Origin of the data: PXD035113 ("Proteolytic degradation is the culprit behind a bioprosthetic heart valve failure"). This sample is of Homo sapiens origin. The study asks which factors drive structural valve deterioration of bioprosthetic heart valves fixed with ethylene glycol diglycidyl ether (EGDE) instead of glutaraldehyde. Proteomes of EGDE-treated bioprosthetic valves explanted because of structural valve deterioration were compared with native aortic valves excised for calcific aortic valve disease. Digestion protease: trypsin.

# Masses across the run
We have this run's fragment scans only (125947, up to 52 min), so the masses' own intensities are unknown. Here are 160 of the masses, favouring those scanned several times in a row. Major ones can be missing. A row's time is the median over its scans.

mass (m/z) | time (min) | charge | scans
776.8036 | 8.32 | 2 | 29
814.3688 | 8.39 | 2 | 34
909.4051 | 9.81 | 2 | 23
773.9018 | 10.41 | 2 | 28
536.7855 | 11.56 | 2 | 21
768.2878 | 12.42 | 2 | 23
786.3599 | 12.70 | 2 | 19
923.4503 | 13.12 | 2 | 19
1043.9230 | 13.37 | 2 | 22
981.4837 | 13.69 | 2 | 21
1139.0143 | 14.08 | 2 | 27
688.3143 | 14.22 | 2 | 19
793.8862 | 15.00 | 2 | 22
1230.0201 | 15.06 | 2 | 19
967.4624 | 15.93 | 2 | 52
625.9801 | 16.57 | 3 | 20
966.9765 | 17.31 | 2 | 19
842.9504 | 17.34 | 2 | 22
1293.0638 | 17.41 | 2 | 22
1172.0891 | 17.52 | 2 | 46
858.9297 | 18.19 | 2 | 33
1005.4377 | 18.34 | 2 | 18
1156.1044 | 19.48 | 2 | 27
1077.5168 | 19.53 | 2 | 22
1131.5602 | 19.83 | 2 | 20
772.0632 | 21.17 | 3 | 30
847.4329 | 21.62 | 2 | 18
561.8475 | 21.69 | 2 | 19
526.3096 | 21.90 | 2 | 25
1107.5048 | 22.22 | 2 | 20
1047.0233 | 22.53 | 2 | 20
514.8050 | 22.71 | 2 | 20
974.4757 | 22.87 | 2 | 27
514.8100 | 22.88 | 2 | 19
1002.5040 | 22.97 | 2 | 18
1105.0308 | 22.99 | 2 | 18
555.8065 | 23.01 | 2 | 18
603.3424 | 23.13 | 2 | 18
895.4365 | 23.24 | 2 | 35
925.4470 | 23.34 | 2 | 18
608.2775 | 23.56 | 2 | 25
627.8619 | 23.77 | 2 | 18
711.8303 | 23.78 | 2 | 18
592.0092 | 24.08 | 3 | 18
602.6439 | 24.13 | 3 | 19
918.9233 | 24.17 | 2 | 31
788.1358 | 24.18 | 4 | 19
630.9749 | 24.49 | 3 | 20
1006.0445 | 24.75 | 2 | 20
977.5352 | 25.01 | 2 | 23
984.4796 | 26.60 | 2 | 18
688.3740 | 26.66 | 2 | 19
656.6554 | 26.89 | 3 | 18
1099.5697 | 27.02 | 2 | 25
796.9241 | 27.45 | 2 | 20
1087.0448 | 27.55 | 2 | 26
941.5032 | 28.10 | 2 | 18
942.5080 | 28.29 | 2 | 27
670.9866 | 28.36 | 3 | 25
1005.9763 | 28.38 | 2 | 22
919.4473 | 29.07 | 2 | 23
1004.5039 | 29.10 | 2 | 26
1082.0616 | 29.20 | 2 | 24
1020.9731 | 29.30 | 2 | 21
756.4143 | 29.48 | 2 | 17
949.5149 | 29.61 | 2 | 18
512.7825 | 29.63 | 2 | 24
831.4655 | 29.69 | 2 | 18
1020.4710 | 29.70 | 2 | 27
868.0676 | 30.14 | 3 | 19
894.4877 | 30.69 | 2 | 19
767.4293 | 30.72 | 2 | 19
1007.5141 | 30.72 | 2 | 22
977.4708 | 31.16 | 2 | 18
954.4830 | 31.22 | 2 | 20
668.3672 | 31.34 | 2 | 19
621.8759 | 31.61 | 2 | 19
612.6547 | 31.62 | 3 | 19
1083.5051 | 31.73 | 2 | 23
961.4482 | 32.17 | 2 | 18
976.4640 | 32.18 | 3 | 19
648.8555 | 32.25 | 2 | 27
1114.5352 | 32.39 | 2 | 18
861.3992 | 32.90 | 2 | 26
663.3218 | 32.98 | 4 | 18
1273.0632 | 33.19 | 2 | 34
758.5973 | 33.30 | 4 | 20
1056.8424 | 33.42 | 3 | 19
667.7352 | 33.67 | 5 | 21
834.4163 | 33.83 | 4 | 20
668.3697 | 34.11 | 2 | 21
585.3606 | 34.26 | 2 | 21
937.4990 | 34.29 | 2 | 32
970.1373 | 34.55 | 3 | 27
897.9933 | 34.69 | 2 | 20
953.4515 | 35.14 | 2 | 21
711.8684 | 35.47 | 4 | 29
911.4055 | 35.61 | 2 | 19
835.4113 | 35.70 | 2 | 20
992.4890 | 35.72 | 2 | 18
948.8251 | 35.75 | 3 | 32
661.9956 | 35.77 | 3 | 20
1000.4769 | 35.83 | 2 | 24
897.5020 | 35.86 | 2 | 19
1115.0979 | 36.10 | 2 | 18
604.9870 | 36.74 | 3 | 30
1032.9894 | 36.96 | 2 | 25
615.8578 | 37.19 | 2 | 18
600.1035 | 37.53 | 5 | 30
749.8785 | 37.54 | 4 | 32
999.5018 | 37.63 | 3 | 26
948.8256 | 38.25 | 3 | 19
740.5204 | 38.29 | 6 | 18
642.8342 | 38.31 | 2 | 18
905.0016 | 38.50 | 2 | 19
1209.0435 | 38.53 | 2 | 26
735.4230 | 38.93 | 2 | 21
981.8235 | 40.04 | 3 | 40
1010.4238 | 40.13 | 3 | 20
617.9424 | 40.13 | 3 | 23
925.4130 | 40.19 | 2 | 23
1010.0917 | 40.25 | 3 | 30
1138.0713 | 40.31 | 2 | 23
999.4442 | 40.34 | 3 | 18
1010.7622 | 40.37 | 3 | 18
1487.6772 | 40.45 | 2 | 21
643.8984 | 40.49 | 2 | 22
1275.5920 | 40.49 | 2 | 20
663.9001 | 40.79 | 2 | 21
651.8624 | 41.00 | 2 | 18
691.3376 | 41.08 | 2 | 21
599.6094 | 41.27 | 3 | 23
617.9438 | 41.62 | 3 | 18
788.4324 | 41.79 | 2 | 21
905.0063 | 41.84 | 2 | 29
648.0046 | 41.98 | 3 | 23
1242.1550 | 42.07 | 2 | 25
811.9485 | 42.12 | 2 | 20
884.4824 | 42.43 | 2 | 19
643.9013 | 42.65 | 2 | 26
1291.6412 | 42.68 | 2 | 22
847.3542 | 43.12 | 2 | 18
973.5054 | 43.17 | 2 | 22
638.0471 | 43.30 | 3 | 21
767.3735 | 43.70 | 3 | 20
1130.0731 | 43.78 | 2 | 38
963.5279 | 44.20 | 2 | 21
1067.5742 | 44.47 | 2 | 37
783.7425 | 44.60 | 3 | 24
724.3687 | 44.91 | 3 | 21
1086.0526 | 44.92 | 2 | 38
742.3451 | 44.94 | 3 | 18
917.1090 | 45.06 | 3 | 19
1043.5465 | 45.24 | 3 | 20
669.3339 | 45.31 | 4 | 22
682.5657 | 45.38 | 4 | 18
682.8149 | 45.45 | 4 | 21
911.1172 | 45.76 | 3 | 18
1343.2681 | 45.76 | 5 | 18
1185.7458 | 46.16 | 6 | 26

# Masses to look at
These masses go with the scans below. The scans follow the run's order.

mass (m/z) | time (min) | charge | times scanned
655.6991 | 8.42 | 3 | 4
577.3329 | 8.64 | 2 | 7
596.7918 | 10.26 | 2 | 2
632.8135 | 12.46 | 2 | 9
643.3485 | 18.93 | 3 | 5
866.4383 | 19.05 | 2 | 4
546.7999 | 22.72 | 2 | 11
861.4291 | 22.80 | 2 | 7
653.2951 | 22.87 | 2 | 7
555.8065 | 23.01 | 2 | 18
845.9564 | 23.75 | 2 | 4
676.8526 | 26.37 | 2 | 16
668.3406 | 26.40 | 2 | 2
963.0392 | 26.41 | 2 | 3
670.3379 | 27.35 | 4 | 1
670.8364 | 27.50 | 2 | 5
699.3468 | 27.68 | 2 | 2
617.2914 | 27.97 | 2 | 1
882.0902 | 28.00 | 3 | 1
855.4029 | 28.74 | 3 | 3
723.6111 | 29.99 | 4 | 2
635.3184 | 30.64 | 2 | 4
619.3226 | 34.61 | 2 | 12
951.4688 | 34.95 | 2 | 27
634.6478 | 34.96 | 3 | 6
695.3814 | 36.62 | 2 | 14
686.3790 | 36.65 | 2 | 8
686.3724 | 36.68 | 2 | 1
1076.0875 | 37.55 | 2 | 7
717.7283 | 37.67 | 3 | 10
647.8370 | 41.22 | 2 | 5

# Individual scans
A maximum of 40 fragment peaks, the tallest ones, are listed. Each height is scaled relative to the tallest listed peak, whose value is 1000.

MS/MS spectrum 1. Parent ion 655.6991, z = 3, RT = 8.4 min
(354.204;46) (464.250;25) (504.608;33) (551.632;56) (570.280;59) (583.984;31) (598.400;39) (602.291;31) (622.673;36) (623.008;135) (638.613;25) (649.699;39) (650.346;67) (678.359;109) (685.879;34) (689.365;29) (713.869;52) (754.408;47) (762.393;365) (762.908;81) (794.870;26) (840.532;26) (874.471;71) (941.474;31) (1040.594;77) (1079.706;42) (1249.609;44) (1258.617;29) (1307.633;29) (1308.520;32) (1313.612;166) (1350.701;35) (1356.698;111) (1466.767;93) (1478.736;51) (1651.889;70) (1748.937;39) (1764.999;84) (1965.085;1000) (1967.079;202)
Fragment ions:
y10+	1258.617
y11++ +P	678.359
y12++ +A	713.869
y13++ +P	762.393
y14+ +K	1651.889
y16+++ +TI	622.673
b15++	874.471
precursor-H2O+++	649.699
precursor+	1965.085
Sequence: VTIKPAPETEK[+57.0215]RPQDAK, very low, 15%; VTIKPAPETEKRPQD[+57.0215]AK, very low, 10%; VTIKPAPE[+57.0215]TEKRPQDAK, very low, 5%; VTIKPAPETE[+57.0215]KRPQDAK, very low, 5%
Localization is not certain.

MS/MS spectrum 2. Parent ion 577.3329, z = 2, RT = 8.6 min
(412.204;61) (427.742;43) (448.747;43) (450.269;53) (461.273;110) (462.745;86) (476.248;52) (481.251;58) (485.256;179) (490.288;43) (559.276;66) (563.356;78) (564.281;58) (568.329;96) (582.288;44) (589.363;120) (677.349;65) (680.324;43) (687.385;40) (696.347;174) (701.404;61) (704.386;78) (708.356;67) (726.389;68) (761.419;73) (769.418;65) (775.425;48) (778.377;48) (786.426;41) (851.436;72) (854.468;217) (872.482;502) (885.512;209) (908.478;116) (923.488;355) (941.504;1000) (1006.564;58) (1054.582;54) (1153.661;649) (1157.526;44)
Fragment ions:
y4+	461.273
y5+ +K	589.363
y6+ +D	704.386
y7+ +A	775.425
y8+ +P	872.482
y9+ +S[-18.0106]	941.504
y10+ +L	1054.582
b5+	450.269
b9+	908.478
y8-H2O+	854.468
y8-H2O++	427.742
y9-H2O+	923.488
y9-NH3++	462.745
precursor-H2O++	568.329
Sequence: VLS[-18.0106]PADKTNVK, fairly high, 90%

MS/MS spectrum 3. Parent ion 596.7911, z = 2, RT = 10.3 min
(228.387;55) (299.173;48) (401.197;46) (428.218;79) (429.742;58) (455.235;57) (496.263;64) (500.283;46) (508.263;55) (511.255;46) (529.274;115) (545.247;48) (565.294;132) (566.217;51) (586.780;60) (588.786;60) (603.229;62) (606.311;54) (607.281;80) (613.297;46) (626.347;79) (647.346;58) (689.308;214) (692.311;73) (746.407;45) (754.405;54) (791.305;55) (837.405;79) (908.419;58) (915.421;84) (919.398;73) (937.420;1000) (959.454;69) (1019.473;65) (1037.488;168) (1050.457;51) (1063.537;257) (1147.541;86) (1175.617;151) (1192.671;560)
Fragment ions:
y5+	529.274
y6+ +C[+57.0215]	689.308
y8+ +TF	937.420
b8+	959.454
y5-H2O+	511.255
y8-H2O+	919.398
y9-NH3+	1019.473
Sequence: [+57.0215]-VVTFC[+57.0215]GHTSK, very low, 35%

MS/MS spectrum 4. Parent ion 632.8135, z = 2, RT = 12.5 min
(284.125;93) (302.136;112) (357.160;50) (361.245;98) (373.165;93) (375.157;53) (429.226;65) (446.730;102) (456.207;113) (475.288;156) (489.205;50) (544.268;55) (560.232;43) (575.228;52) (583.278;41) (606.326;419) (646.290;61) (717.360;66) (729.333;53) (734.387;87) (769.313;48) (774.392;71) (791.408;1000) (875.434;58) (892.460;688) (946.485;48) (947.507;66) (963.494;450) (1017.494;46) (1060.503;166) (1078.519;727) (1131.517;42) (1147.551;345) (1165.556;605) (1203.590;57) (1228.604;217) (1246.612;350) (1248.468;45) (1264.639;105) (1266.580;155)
Fragment ions:
y3+ +LTK	361.245
y4+ +N	475.288
y5+ +M	606.326
y6+ +Q	734.387
y7+ +G	791.408
y8+ +T	892.460
y8++	446.730
y9+ +A	963.494
y10+ +D	1078.519
y11+ +S	1165.556
y11++	583.278
b3+ +VSD	302.136
b4+ +A	373.165
y6-NH3+	717.360
y7-NH3+	774.392
y8-NH3+	875.434
y9-NH3+	946.485
y10-H2O+	1060.503
y11-H2O+	1147.551
b3-H2O+	284.125
b5-H2O+	456.207
Sequence: VSDATGQMNLTK, high, 99%

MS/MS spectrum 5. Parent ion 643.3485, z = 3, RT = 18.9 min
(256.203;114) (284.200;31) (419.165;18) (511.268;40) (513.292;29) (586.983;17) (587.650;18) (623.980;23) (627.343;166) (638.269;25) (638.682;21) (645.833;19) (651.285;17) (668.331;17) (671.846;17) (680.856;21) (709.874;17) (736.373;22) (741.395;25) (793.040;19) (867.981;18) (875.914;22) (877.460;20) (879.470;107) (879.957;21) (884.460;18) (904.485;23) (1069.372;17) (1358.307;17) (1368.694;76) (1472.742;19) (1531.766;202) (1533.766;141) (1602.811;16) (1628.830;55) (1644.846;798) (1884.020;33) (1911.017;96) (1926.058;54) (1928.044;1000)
Fragment ions:
y7+	741.395
y9++ +KR	513.292
y11++ +NN	627.343
y12+ +D	1368.694
y13+ +Y	1531.766
y14+ +I	1644.846
y15++ +L	879.470
b2+ +[+57.0215]-LL	284.200
b15++	877.460
a2+	256.203
precursor+	1928.044
Sequence: [+57.0215]-LLIYDNNKRPSGIPDR, medium, 70%

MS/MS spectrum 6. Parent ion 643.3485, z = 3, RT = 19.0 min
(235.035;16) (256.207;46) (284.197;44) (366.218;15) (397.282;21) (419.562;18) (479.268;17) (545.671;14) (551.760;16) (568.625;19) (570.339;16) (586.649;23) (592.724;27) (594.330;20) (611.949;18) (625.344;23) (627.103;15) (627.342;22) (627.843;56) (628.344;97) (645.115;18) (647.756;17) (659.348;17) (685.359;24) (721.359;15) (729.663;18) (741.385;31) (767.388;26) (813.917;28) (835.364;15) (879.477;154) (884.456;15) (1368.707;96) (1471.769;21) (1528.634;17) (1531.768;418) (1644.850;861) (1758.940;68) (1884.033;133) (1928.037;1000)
Fragment ions:
y7+	741.385
y11++	627.342
y12+ +D	1368.707
y13+ +Y	1531.768
y14+ +I	1644.850
y15++ +L	879.477
y15+++	586.649
b2+ +[+57.0215]-LL	284.197
b3+ +I	397.282
b9++	594.330
y14-H2O++	813.917
a2+	256.207
precursor+	1928.037
Sequence: [+57.0215]-LLIYDNNKRPSGIPDR, very low, 35%

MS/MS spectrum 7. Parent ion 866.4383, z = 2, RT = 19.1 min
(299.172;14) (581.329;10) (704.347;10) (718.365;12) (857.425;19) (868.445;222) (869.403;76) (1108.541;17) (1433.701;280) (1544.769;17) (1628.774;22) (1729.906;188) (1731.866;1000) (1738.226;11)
Fragment ions:
y9+	1108.541
y12+ +PLD	1433.701
b2+ +[+57.0215]-LQ	299.172
precursor-H2O++	857.425
precursor+	1731.866
Sequence: [+57.0215]-LQPLDFKENAEQSR, low, 40%

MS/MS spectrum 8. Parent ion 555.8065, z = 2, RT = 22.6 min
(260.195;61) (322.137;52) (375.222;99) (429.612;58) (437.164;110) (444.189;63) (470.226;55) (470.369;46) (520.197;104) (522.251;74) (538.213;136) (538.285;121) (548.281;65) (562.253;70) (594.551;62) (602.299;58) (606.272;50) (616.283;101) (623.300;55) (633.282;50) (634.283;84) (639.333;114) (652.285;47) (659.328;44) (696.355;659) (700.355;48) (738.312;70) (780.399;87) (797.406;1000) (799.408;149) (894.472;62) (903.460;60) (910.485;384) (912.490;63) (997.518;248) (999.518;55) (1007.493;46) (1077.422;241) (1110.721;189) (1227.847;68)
Fragment ions:
y2+ +LK	260.195
y3+ +D	375.222
y4+ +Y	538.285
y5+ +T	639.333
y6+ +G	696.355
y7+ +T	797.406
y8+ +I	910.485
y9+ +S	997.518
GTY internal	322.137
GTYD internal	437.164
Sequence: LSITGTYDLK, high, 99%

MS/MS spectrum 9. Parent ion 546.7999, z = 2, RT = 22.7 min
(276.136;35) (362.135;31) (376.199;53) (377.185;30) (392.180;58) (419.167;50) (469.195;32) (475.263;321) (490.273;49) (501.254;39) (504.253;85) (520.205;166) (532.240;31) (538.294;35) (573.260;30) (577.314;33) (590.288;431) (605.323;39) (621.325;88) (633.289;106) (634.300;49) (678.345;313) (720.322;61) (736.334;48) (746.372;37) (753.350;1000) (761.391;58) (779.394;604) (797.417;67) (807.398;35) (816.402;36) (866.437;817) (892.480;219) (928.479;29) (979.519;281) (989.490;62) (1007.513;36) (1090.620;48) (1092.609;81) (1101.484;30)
Relative to scan 8, this peptide measures about 18.01 Da lighter. Recurring here: scan 8's y4+. Shifted by that mass: that scan's y5+ to 621.325, y6+ to 678.345, y7+ to 779.394, y8+ to 892.480, y9+ to 979.519.
Fragment ions:
y4+	538.294
y5+ +T[-18.0106]	621.325
y6+ +G	678.345
y7+ +T	779.394
y8+ +I	892.480
y9+ +S	979.519
y7-H2O+	761.391
b9-H2O+	928.479
T[-18.0106]YD internal	362.135
YDL internal	392.180
Sequence: LSITGT[-18.0106]YDLK, medium, 80%; LSITGTYD[-18.0106]LK, very low, 5%
Localization is not certain.

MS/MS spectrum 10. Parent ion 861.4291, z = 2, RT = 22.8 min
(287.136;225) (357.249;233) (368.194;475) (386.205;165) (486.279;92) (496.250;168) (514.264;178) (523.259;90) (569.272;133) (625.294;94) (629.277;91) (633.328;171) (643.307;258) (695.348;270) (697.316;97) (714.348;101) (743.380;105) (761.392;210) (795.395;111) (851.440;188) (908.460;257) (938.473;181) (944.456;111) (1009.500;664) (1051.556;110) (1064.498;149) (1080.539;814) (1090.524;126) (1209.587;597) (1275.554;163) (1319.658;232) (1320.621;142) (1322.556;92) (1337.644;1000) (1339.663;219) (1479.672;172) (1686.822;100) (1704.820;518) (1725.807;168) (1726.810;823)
Fragment ions:
y3+ +LPK	357.249
y5+ +M[+15.9949]E	633.328
y6+ +Q	761.392
y7+ +F	908.460
y8+ +T	1009.500
y9+ +A	1080.539
y10+ +E	1209.587
y6-H2O+	743.380
b5-NH3+	496.250
b6-NH3+	625.294
b7-H2O+	695.348
b9-NH3+	944.456
Sequence: ADAVREATFQM[+15.9949]ELPK, high, 99%

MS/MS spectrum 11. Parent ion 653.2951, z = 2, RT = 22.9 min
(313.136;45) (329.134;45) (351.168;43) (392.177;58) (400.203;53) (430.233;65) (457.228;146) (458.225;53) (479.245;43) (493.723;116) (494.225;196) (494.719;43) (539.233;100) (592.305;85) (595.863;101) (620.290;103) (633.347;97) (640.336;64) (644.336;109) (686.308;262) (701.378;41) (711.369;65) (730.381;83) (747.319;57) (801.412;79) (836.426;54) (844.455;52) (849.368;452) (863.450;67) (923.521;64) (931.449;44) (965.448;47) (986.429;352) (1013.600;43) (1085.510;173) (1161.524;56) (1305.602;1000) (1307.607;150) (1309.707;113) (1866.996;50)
Fragment ions:
y3+ +GC[+57.0215]R	392.177
y4+ +F	539.233
y5+ +F	686.308
y6+ +Y	849.368
y7+ +H	986.429
y7++	493.723
y8+ +V	1085.510
b4+	457.228
b5+ +Y	620.290
precursor+	1305.602
YVH internal	400.203
Sequence: GYVHYFFGC[+57.0215]R, high, 99%

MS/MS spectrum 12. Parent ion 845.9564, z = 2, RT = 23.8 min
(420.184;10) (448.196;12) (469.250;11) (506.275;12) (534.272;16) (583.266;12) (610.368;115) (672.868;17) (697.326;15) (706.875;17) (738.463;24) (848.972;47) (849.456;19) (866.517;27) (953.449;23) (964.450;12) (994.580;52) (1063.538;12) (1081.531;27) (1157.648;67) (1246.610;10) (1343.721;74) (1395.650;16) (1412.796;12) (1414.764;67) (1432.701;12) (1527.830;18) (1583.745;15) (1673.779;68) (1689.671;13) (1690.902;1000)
Fragment ions:
y6+	610.368
y7+ +K	738.463
y8+ +Q	866.517
y9+ +Q	994.580
y10+ +Y	1157.648
y11+ +W	1343.721
y12+ +A	1414.764
y13+ +L	1527.830
b4+	534.272
b5+ +Y	697.326
b7+ +QQ	953.449
b8+ +K	1081.531
b8-H2O+	1063.538
a4+	506.275
precursor+	1690.902
Sequence: YLAWYQQKPGLAPR, high, 99%

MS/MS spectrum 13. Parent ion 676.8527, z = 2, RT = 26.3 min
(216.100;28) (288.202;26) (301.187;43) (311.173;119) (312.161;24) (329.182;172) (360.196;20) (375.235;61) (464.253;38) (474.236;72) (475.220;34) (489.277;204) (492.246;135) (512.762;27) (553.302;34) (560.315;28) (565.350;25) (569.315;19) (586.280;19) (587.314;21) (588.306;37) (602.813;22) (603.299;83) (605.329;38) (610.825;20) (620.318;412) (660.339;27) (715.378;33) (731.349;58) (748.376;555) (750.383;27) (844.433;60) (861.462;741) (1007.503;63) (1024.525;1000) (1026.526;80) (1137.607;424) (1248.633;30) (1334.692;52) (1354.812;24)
Fragment ions:
y2+ +LR	288.202
y3+ +S	375.235
y4+ +N	489.277
y5+ +M	620.318
y6+ +Q	748.376
y7+ +L	861.462
y8+ +Y	1024.525
y8++	512.762
y9+ +L	1137.607
b2+ +NT	216.100
b3+ +L	329.182
b4+ +Y	492.246
b5+ +L	605.329
y6-NH3+	731.349
y7-NH3+	844.433
y8-NH3+	1007.503
y10-H2O++	610.825
b3-H2O+	311.173
b4-H2O+	474.236
b4-NH3+	475.220
b5-H2O+	587.314
b5-NH3+	588.306
b6-H2O+	715.378
a3+	301.187
a4+	464.253
Sequence: NTLYLQMNSLR, high, 99%

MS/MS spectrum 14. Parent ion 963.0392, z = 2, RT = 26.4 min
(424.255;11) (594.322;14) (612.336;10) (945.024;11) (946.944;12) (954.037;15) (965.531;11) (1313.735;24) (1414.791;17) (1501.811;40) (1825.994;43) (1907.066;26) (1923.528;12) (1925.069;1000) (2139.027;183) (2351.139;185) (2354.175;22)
Fragment ions:
y12+	1313.735
y13+ +T	1414.791
y14+ +S	1501.811
y17+ +PQV	1825.994
b4+	424.255
b6+ +ST	612.336
b6-H2O+	594.322
precursor-H2O++	954.037
precursor+	1925.069
Sequence: VPQVSTPTLVEVSRN[+0.9840]LGK, low, 50%

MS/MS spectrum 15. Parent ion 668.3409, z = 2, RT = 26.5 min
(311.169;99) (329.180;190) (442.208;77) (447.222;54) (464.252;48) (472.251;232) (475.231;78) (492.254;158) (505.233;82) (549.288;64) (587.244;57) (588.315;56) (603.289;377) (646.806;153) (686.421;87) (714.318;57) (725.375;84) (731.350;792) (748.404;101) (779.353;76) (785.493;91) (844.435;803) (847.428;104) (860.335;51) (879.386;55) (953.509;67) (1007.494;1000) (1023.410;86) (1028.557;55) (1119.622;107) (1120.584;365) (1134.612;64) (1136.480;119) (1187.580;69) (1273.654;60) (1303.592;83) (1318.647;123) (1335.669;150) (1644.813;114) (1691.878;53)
Relative to scan 13, this peptide measures about 17.02 Da lighter. The peaks in common include scan 13's b3+ and b4+. Moved by the same mass: scan 13's y4+ to 472.251, y5+ to 603.289, y6+ to 731.350, y7+ to 844.435, y8+ to 1007.494.
Fragment ions:
y4+	472.251
y5+ +M	603.289
y6+ +Q	731.350
y7+ +L	844.435
y8+ +Y	1007.494
y9+ +L	1120.584
b3+ +NTL	329.180
b4+ +Y	492.254
y6-NH3+	714.318
b3-H2O+	311.169
a4+	464.252
precursor+	1335.669
Sequence: NTLYLQMN[-17.0265]SLR, medium, 70%

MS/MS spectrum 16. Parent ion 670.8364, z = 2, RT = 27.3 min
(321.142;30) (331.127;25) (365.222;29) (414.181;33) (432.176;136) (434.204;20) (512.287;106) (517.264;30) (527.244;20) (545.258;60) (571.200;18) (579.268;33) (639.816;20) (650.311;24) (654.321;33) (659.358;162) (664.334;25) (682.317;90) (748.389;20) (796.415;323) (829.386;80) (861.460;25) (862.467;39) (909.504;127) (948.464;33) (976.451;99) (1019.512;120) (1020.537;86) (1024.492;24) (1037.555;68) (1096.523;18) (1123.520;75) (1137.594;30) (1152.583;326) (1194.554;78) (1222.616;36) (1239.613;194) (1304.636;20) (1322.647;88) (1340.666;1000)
Fragment ions:
y3+ +FAK	365.222
y4+ +F	512.287
y5+ +F	659.358
y6+ +H	796.415
y7+ +I	909.504
y8+ +Q	1037.555
y9+ +D	1152.583
y10+ +S	1239.613
b4+	432.176
b5+ +I	545.258
b6+ +H	682.317
b7+ +F	829.386
b8+ +F	976.451
b9+ +F	1123.520
b10+ +A	1194.554
y8-NH3+	1020.537
b5-H2O+	527.244
a5+	517.264
a6+	654.321
a8+	948.464
precursor+	1340.666
SDQ internal	331.127
HFFF internal	579.268
Sequence: TSDQIHFFFAK, high, 99%

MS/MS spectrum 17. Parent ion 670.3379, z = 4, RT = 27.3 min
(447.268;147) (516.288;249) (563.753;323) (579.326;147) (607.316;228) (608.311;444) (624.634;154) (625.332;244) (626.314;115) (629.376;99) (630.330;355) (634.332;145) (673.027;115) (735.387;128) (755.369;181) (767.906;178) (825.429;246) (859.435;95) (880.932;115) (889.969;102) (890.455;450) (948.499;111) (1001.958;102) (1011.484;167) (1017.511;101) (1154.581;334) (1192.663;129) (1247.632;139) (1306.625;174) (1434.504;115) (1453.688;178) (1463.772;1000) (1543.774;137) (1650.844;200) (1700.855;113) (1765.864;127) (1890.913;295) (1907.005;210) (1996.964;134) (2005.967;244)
Fragment ions:
y5+	516.288
y6+ +I	629.376
y9+ +QEM	1017.511
y10+ +H	1154.581
y11++ +I	634.332
y13+ +PV	1463.772
y14++ +A	767.906
y15++ +D	825.429
b6+	625.332
y16-H2O++	880.932
b6-H2O+	607.316
b6-NH3+	608.311
b7-NH3+	755.369
b9-H2O+	1011.484
b10-H2O++	563.753
PVIH internal	447.268
Sequence: QKPDGVFQEDAPVIHQEMIGGLRN, fairly high, 90%

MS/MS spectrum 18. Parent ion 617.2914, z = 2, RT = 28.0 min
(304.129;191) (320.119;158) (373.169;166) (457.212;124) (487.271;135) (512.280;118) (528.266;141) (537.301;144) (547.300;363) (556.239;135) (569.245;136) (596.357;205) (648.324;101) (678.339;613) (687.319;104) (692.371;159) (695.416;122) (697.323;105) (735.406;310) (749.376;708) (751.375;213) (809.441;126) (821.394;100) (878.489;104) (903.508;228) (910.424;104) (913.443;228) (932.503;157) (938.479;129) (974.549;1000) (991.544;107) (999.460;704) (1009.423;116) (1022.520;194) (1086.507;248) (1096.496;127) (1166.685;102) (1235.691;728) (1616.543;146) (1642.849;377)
Fragment ions:
y4+	547.300
y5+ +M	678.339
y6+ +A	749.376
y8+ +SY	999.460
y9+ +S	1086.507
b5+	556.239
b3-H2O+	304.129
Sequence: FSSYAMSWVR, high, 99%

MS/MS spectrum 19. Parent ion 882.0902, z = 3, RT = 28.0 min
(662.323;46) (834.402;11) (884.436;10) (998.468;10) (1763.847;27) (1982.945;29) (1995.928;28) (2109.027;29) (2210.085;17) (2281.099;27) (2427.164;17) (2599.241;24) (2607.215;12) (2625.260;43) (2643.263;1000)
Fragment ions:
y19+	2210.085
y20+ +A	2281.099
b15++	834.402
y21-NH3+	2427.164
Sequence: VTYAC[+57.0215]KSGYLLH[+15.9949]GSNEITC[+57.0215]NRGK, very low, 30%

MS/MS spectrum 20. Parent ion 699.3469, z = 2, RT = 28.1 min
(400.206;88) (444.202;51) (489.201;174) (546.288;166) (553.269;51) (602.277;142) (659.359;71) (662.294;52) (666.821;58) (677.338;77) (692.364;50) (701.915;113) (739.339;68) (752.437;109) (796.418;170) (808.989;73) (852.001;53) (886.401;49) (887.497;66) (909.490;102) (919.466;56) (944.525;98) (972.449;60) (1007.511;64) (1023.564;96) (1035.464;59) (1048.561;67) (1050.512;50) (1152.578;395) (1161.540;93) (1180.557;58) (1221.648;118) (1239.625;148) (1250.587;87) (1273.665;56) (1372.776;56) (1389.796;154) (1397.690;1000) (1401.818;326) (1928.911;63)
Relative to scan 16, this peptide measures about 57.02 Da heavier. Recurring here: that scan's y5+, y6+, y7+, y9+ and y10+. Moved by the same mass: scan 16's b4+ to 489.201, b5+ to 602.277, b6+ to 739.339, b7+ to 886.401, b9+ to 1180.557.
Fragment ions:
y5+	659.359
y6+ +H	796.418
y7+ +I	909.490
y9+ +DQ	1152.578
y10+ +S	1239.625
b4+	489.201
b5+ +I	602.277
b6+ +H	739.339
b7+ +F	886.401
b9+ +FF	1180.557
precursor+	1397.690
Sequence: [+57.0215]-TSDQIHFFFAK, medium, 80%

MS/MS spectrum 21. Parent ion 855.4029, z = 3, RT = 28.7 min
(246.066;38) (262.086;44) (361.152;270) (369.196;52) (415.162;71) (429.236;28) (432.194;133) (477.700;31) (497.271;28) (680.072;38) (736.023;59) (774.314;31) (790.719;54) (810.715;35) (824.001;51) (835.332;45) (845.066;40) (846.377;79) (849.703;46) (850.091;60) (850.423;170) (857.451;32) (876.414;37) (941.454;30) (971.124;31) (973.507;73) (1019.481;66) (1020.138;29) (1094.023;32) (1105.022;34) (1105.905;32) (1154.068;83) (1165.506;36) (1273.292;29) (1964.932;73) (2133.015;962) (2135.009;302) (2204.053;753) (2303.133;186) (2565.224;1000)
Fragment ions:
y16+	1964.932
y18+ +PA	2133.015
y19+ +A	2204.053
y20+ +V	2303.133
b2+ +M[+15.9949]N	262.086
b3+ +V	361.152
b4+ +A	432.194
y19-NH3++	1094.023
b4-NH3+	415.162
Sequence: M[+15.9949]NVAPAC[+57.0215]LPERDWAESTLMTQK, low, 60%

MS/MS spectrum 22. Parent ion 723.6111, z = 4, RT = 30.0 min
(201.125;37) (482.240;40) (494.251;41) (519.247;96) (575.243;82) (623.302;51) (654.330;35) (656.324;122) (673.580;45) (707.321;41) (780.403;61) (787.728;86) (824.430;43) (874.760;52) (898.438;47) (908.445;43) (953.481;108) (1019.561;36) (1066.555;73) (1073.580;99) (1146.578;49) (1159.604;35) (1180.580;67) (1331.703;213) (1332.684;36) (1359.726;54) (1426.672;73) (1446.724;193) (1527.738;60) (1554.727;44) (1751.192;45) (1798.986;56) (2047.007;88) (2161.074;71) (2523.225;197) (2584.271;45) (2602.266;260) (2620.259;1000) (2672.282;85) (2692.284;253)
Fragment ions:
y5+	654.330
y7+ +GL	824.430
y8+ +E	953.481
y9+ +L	1066.555
y11+ +HQ	1331.703
y12+ +N[+0.9840]	1446.724
y13++ +L	780.403
y18+	2161.074
y20++ +AQ	1180.580
y21+ +Y	2523.225
y22+ +P	2620.259
b2+ +SL	201.125
y22-H2O+	2602.266
Sequence: SLAPYAQDTQEKLN[+0.9840]HQLEGLTFQMK, medium, 70%; SLAPYAQDTQEKLNHQ[+0.9840]LEGLTFQMK, very low, 25%
Localization is not certain.

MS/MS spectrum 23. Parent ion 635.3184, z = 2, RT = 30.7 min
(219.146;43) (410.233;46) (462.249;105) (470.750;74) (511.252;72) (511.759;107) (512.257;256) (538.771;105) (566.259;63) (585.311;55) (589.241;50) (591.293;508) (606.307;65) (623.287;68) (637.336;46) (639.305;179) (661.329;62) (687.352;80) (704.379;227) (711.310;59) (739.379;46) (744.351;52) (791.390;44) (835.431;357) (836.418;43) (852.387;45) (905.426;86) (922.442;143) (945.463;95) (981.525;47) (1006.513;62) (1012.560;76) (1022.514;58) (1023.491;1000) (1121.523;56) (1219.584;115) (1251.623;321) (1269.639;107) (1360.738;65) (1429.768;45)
Fragment ions:
y4+	462.249
y5+ +E	591.293
y6+ +I	704.379
y7+ +W[+31.9898]	922.442
y8+ +T	1023.491
y8++	512.257
b4+	566.259
y6-NH3+	687.352
y7-NH3+	905.426
b5-H2O+	661.329
a2+	219.146
Sequence: FVTW[+31.9898]IEGVMR, fairly high, 90%

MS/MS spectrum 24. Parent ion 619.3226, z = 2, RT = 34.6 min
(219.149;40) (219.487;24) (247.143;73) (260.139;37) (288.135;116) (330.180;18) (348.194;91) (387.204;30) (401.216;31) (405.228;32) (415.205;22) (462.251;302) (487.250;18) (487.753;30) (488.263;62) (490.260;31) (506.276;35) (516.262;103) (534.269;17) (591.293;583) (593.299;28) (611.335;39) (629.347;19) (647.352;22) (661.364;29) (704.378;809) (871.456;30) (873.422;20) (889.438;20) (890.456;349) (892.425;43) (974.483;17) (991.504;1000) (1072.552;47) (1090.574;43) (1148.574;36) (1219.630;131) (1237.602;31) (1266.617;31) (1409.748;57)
Compared with scan 23, this peptide measures about 31.99 Da lighter. Shared peaks include that scan's y4+, y5+ and y6+. Shifted by that mass: that scan's b4+ to 534.269, y7+ to 890.456, y8+ to 991.504.
Fragment ions:
y3+ +VMR	405.228
y4+ +G	462.251
y5+ +E	591.293
y6+ +I	704.378
y7+ +W	890.456
y8+ +T	991.504
y9+ +V	1090.574
b2+ +FV	247.143
b3+ +T	348.194
b4+ +W	534.269
b5+ +I	647.352
y7-NH3+	873.422
y8-NH3+	974.483
y8-H2O++	487.250
y9-H2O+	1072.552
b3-H2O+	330.180
b4-H2O+	516.262
b5-H2O+	629.347
a2+	219.149
a4+	506.276
TW-CO internal	260.139
TW internal	288.135
VTW internal	387.204
TWI internal	401.216
Sequence: FVTWIEGVMR, high, 99%

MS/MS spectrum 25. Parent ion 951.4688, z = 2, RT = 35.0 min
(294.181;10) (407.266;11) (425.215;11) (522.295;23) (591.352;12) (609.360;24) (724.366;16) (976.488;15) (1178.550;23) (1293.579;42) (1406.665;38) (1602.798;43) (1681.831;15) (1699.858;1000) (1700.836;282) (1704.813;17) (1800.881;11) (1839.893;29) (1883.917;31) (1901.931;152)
Fragment ions:
y3+ +YSR	425.215
y8+	976.488
y10+ +SD	1178.550
y11+ +D	1293.579
y12+ +L	1406.665
y14+ +PV	1602.798
y15+ +P	1699.858
y16+ +T	1800.881
b6+	609.360
y15-H2O+	1681.831
b6-H2O+	591.352
precursor+	1901.931
PPV internal	294.181
PPVL internal	407.266
PPVLD internal	522.295
Sequence: TTPPVLDSDGSFFLYSR, high, 99%

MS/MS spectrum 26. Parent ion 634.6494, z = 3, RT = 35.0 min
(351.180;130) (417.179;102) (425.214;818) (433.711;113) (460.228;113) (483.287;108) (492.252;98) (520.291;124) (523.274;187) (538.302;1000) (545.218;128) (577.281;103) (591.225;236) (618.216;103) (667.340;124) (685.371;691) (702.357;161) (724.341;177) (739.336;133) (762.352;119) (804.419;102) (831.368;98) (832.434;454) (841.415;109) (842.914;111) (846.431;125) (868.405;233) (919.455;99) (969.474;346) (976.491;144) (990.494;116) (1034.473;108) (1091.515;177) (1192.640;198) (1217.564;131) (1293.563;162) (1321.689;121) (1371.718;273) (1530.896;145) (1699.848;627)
Same neutral mass as scan 25, in a different charge state and at about the same time. The peaks in common include scan 25's y3+, y8+, y11+ and y15+.
Fragment ions:
y3+ +YSR	425.214
y4+ +L	538.302
y5+ +F	685.371
y6+ +F	832.434
y7+ +S	919.455
y8+ +G	976.491
y9+ +D	1091.515
y11+ +DS	1293.563
y15+	1699.848
b12+	1217.564
y4-H2O+	520.291
y15-H2O++	841.415
Sequence: TTPPVLDSDGSFFLYSR, high, 99%

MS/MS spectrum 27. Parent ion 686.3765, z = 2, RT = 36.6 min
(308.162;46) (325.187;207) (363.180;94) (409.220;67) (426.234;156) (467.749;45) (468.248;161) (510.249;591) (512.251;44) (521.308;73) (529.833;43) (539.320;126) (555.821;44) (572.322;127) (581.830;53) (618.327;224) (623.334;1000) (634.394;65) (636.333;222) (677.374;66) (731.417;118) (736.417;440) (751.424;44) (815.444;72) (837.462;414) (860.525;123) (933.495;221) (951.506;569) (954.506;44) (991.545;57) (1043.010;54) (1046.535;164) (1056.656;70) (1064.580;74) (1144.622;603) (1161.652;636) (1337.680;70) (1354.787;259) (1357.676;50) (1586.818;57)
Fragment ions:
y3+ +MGR	363.180
y4+ +F	510.249
y5+ +I	623.334
y6+ +I	736.417
y7+ +T	837.462
y8+ +N	951.506
y9+ +L	1064.580
y10+ +P	1161.652
b3+ +[-18.0106]-EVP	308.162
b6+ +LNT	636.333
y8-H2O+	933.495
y8-NH3++	467.749
y10-NH3+	1144.622
y10-H2O++	572.322
b6-H2O+	618.327
b7-H2O+	731.417
precursor-H2O++	677.374
PLN internal	325.187
PLNT internal	426.234
PLNTI internal	539.320
Sequence: [-18.0106]-EVPLNTIIFMGR, medium, 75%

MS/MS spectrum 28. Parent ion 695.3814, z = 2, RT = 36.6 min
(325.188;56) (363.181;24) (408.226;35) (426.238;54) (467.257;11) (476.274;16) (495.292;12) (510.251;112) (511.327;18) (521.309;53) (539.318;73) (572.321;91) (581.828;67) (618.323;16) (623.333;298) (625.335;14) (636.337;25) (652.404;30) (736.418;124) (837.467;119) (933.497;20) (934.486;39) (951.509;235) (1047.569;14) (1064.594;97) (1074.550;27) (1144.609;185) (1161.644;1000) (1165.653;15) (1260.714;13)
Fragment ions:
y3+ +MGR	363.181
y4+ +F	510.251
y5+ +I	623.333
y6+ +I	736.418
y7+ +T	837.467
y8+ +N	951.509
y9+ +L	1064.594
y10+ +P	1161.644
y11+ +V	1260.714
y8-H2O+	933.497
y8-NH3+	934.486
y8-H2O++	467.257
y9-NH3+	1047.569
y10-NH3+	1144.609
y10-H2O++	572.321
b6-H2O+	636.337
PLN internal	325.188
PLNT internal	426.238
PLNTI internal	539.318
PLNTII internal	652.404
Sequence: EVPLNTIIFMGR, high, 99%

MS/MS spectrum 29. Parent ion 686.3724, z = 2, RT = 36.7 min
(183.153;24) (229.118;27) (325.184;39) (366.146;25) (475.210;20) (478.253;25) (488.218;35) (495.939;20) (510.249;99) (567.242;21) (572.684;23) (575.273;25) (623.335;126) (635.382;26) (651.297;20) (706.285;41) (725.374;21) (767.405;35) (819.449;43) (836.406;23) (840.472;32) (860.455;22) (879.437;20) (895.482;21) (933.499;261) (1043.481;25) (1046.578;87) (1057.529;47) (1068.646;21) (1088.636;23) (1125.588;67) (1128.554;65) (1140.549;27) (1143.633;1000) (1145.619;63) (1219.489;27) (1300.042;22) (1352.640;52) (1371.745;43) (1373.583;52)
Against scan 28, this peptide measures about 18.02 Da lighter. The peaks in common include scan 28's y4+ and y5+. Shifted by that mass: that scan's y7+ to 819.449, y8+ to 933.499, y9+ to 1046.578, y10+ to 1143.633.
Fragment ions:
y4+	510.249
y5+ +I	623.335
y7+ +T[-18.0106]I	819.449
y8+ +N	933.499
y9+ +L	1046.578
y10+ +P	1143.633
b2+ +EV	229.118
precursor+	1371.745
PLN internal	325.184
Sequence: EVPLNT[-18.0106]IIFMGR, fairly high, 85%

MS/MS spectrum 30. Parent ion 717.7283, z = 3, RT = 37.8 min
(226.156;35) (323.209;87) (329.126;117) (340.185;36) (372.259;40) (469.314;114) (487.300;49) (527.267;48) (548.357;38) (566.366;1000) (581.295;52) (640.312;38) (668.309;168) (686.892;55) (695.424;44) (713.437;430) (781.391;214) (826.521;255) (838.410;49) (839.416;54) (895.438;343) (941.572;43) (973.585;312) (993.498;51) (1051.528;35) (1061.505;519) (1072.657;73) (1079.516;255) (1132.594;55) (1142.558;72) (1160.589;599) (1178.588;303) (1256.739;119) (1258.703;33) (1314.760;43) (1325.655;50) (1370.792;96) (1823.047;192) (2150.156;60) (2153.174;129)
Fragment ions:
y3+ +KPK	372.259
y4+ +P	469.314
y5+ +P	566.366
y6+ +F	713.437
y7+ +L	826.521
y8+ +F	973.585
y8++	487.300
y9+ +V	1072.657
y11+ +PS	1256.739
y13+ +GG	1370.792
y17+	1823.047
b3+ +C[+57.0215]PA	329.126
b6+ +PEL	668.309
b7+ +L	781.391
b8+ +G	838.410
b9+ +G	895.438
b11+ +PS	1079.516
b12+ +V	1178.588
b13+ +F	1325.655
y2-H2O+	226.156
b11-H2O+	1061.505
b12-H2O+	1160.589
a6+	640.312
a11+	1051.528
PPK internal	323.209
PEL internal	340.185
Sequence: C[+57.0215]PAPELLGGPSVFLFPPKPK, high, 98%

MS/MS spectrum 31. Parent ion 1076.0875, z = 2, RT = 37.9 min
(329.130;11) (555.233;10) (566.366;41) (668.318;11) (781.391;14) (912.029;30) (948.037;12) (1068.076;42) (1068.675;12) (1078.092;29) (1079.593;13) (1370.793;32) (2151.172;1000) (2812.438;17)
The same neutral mass as scan 30, at another charge and at about the same time. Recurring here: scan 30's b3+, b6+, b7+, y5+ and y13+.
Fragment ions:
y5+	566.366
y13+	1370.793
y17++	912.029
b3+ +C[+57.0215]PA	329.130
b5+ +PE	555.233
b6+ +L	668.318
b7+ +L	781.391
precursor+	2151.172
Sequence: C[+57.0215]PAPELLGGPSVFLFPPKPK, fairly high, 90%

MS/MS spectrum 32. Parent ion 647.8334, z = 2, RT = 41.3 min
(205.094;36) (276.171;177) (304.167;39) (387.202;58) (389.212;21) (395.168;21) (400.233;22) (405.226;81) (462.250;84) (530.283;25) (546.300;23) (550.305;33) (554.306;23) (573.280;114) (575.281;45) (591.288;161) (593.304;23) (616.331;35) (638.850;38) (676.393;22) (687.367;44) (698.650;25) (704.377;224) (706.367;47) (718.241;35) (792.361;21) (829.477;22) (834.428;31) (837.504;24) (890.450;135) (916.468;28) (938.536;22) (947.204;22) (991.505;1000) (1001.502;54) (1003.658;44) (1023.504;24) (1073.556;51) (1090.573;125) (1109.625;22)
Compared with scan 24, this peptide measures about 57.02 Da heavier. Recurring here: that scan's y3+, y4+, y8+ and y9+. Shifted by that mass: that scan's b2+ to 304.167, b4+ to 591.288, b5+ to 704.377.
Fragment ions:
y3+ +VMR	405.226
y4+ +G	462.250
y8+	991.505
y9+ +V	1090.573
b1+ +[+57.0215]-F	205.094
b2+ +V	304.167
b4+ +TW	591.288
b5+ +I	704.377
b7+ +EG	890.450
y9-NH3+	1073.556
b3-H2O+	387.202
b4-H2O+	573.280
a2+	276.171
Sequence: [+57.0215]-FVTWIEGVMR, fairly high, 85%

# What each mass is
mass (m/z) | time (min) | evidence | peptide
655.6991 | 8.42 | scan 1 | VTIKPAPETEK[+57.0215]RPQDAK (only a guess)
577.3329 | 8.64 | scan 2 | VLS[-18.0106]PADKTNVK
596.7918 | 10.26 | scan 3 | [+57.0215]-VVTFC[+57.0215]GHTSK (only a guess)
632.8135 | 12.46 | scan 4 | VSDATGQMNLTK
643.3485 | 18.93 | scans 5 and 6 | [+57.0215]-LLIYDNNKRPSGIPDR (uncertain)
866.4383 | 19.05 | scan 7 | [+57.0215]-LQPLDFKENAEQSR (only a guess)
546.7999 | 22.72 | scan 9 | LSITGT[-18.0106]YDLK (site uncertain)
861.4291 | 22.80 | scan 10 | ADAVREATFQM[+15.9949]ELPK
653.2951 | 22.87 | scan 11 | GYVHYFFGC[+57.0215]R
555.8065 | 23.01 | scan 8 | LSITGTYDLK
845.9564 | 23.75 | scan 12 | YLAWYQQKPGLAPR
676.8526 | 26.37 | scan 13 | NTLYLQMNSLR
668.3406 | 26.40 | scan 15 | NTLYLQMN[-17.0265]SLR (uncertain)
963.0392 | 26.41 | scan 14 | VPQVSTPTLVEVSRN[+0.9840]LGK (only a guess)
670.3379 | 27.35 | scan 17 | QKPDGVFQEDAPVIHQEMIGGLRN
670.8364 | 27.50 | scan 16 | TSDQIHFFFAK
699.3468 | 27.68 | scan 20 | [+57.0215]-TSDQIHFFFAK (uncertain)
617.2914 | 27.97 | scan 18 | FSSYAMSWVR
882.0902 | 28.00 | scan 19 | VTYAC[+57.0215]KSGYLLH[+15.9949]GSNEITC[+57.0215]NRGK (only a guess)
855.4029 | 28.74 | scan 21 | M[+15.9949]NVAPAC[+57.0215]LPERDWAESTLMTQK (uncertain)
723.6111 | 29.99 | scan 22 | SLAPYAQDTQEKLN[+0.9840]HQLEGLTFQMK (site uncertain)
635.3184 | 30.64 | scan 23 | FVTW[+31.9898]IEGVMR
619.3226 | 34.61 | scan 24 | FVTWIEGVMR
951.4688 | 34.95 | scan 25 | TTPPVLDSDGSFFLYSR
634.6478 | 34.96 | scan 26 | TTPPVLDSDGSFFLYSR
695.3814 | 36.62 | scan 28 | EVPLNTIIFMGR
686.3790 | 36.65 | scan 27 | [-18.0106]-EVPLNTIIFMGR (uncertain)
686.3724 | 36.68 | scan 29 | EVPLNT[-18.0106]IIFMGR
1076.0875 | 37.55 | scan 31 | C[+57.0215]PAPELLGGPSVFLFPPKPK
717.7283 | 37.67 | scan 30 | C[+57.0215]PAPELLGGPSVFLFPPKPK
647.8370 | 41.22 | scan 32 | [+57.0215]-FVTWIEGVMR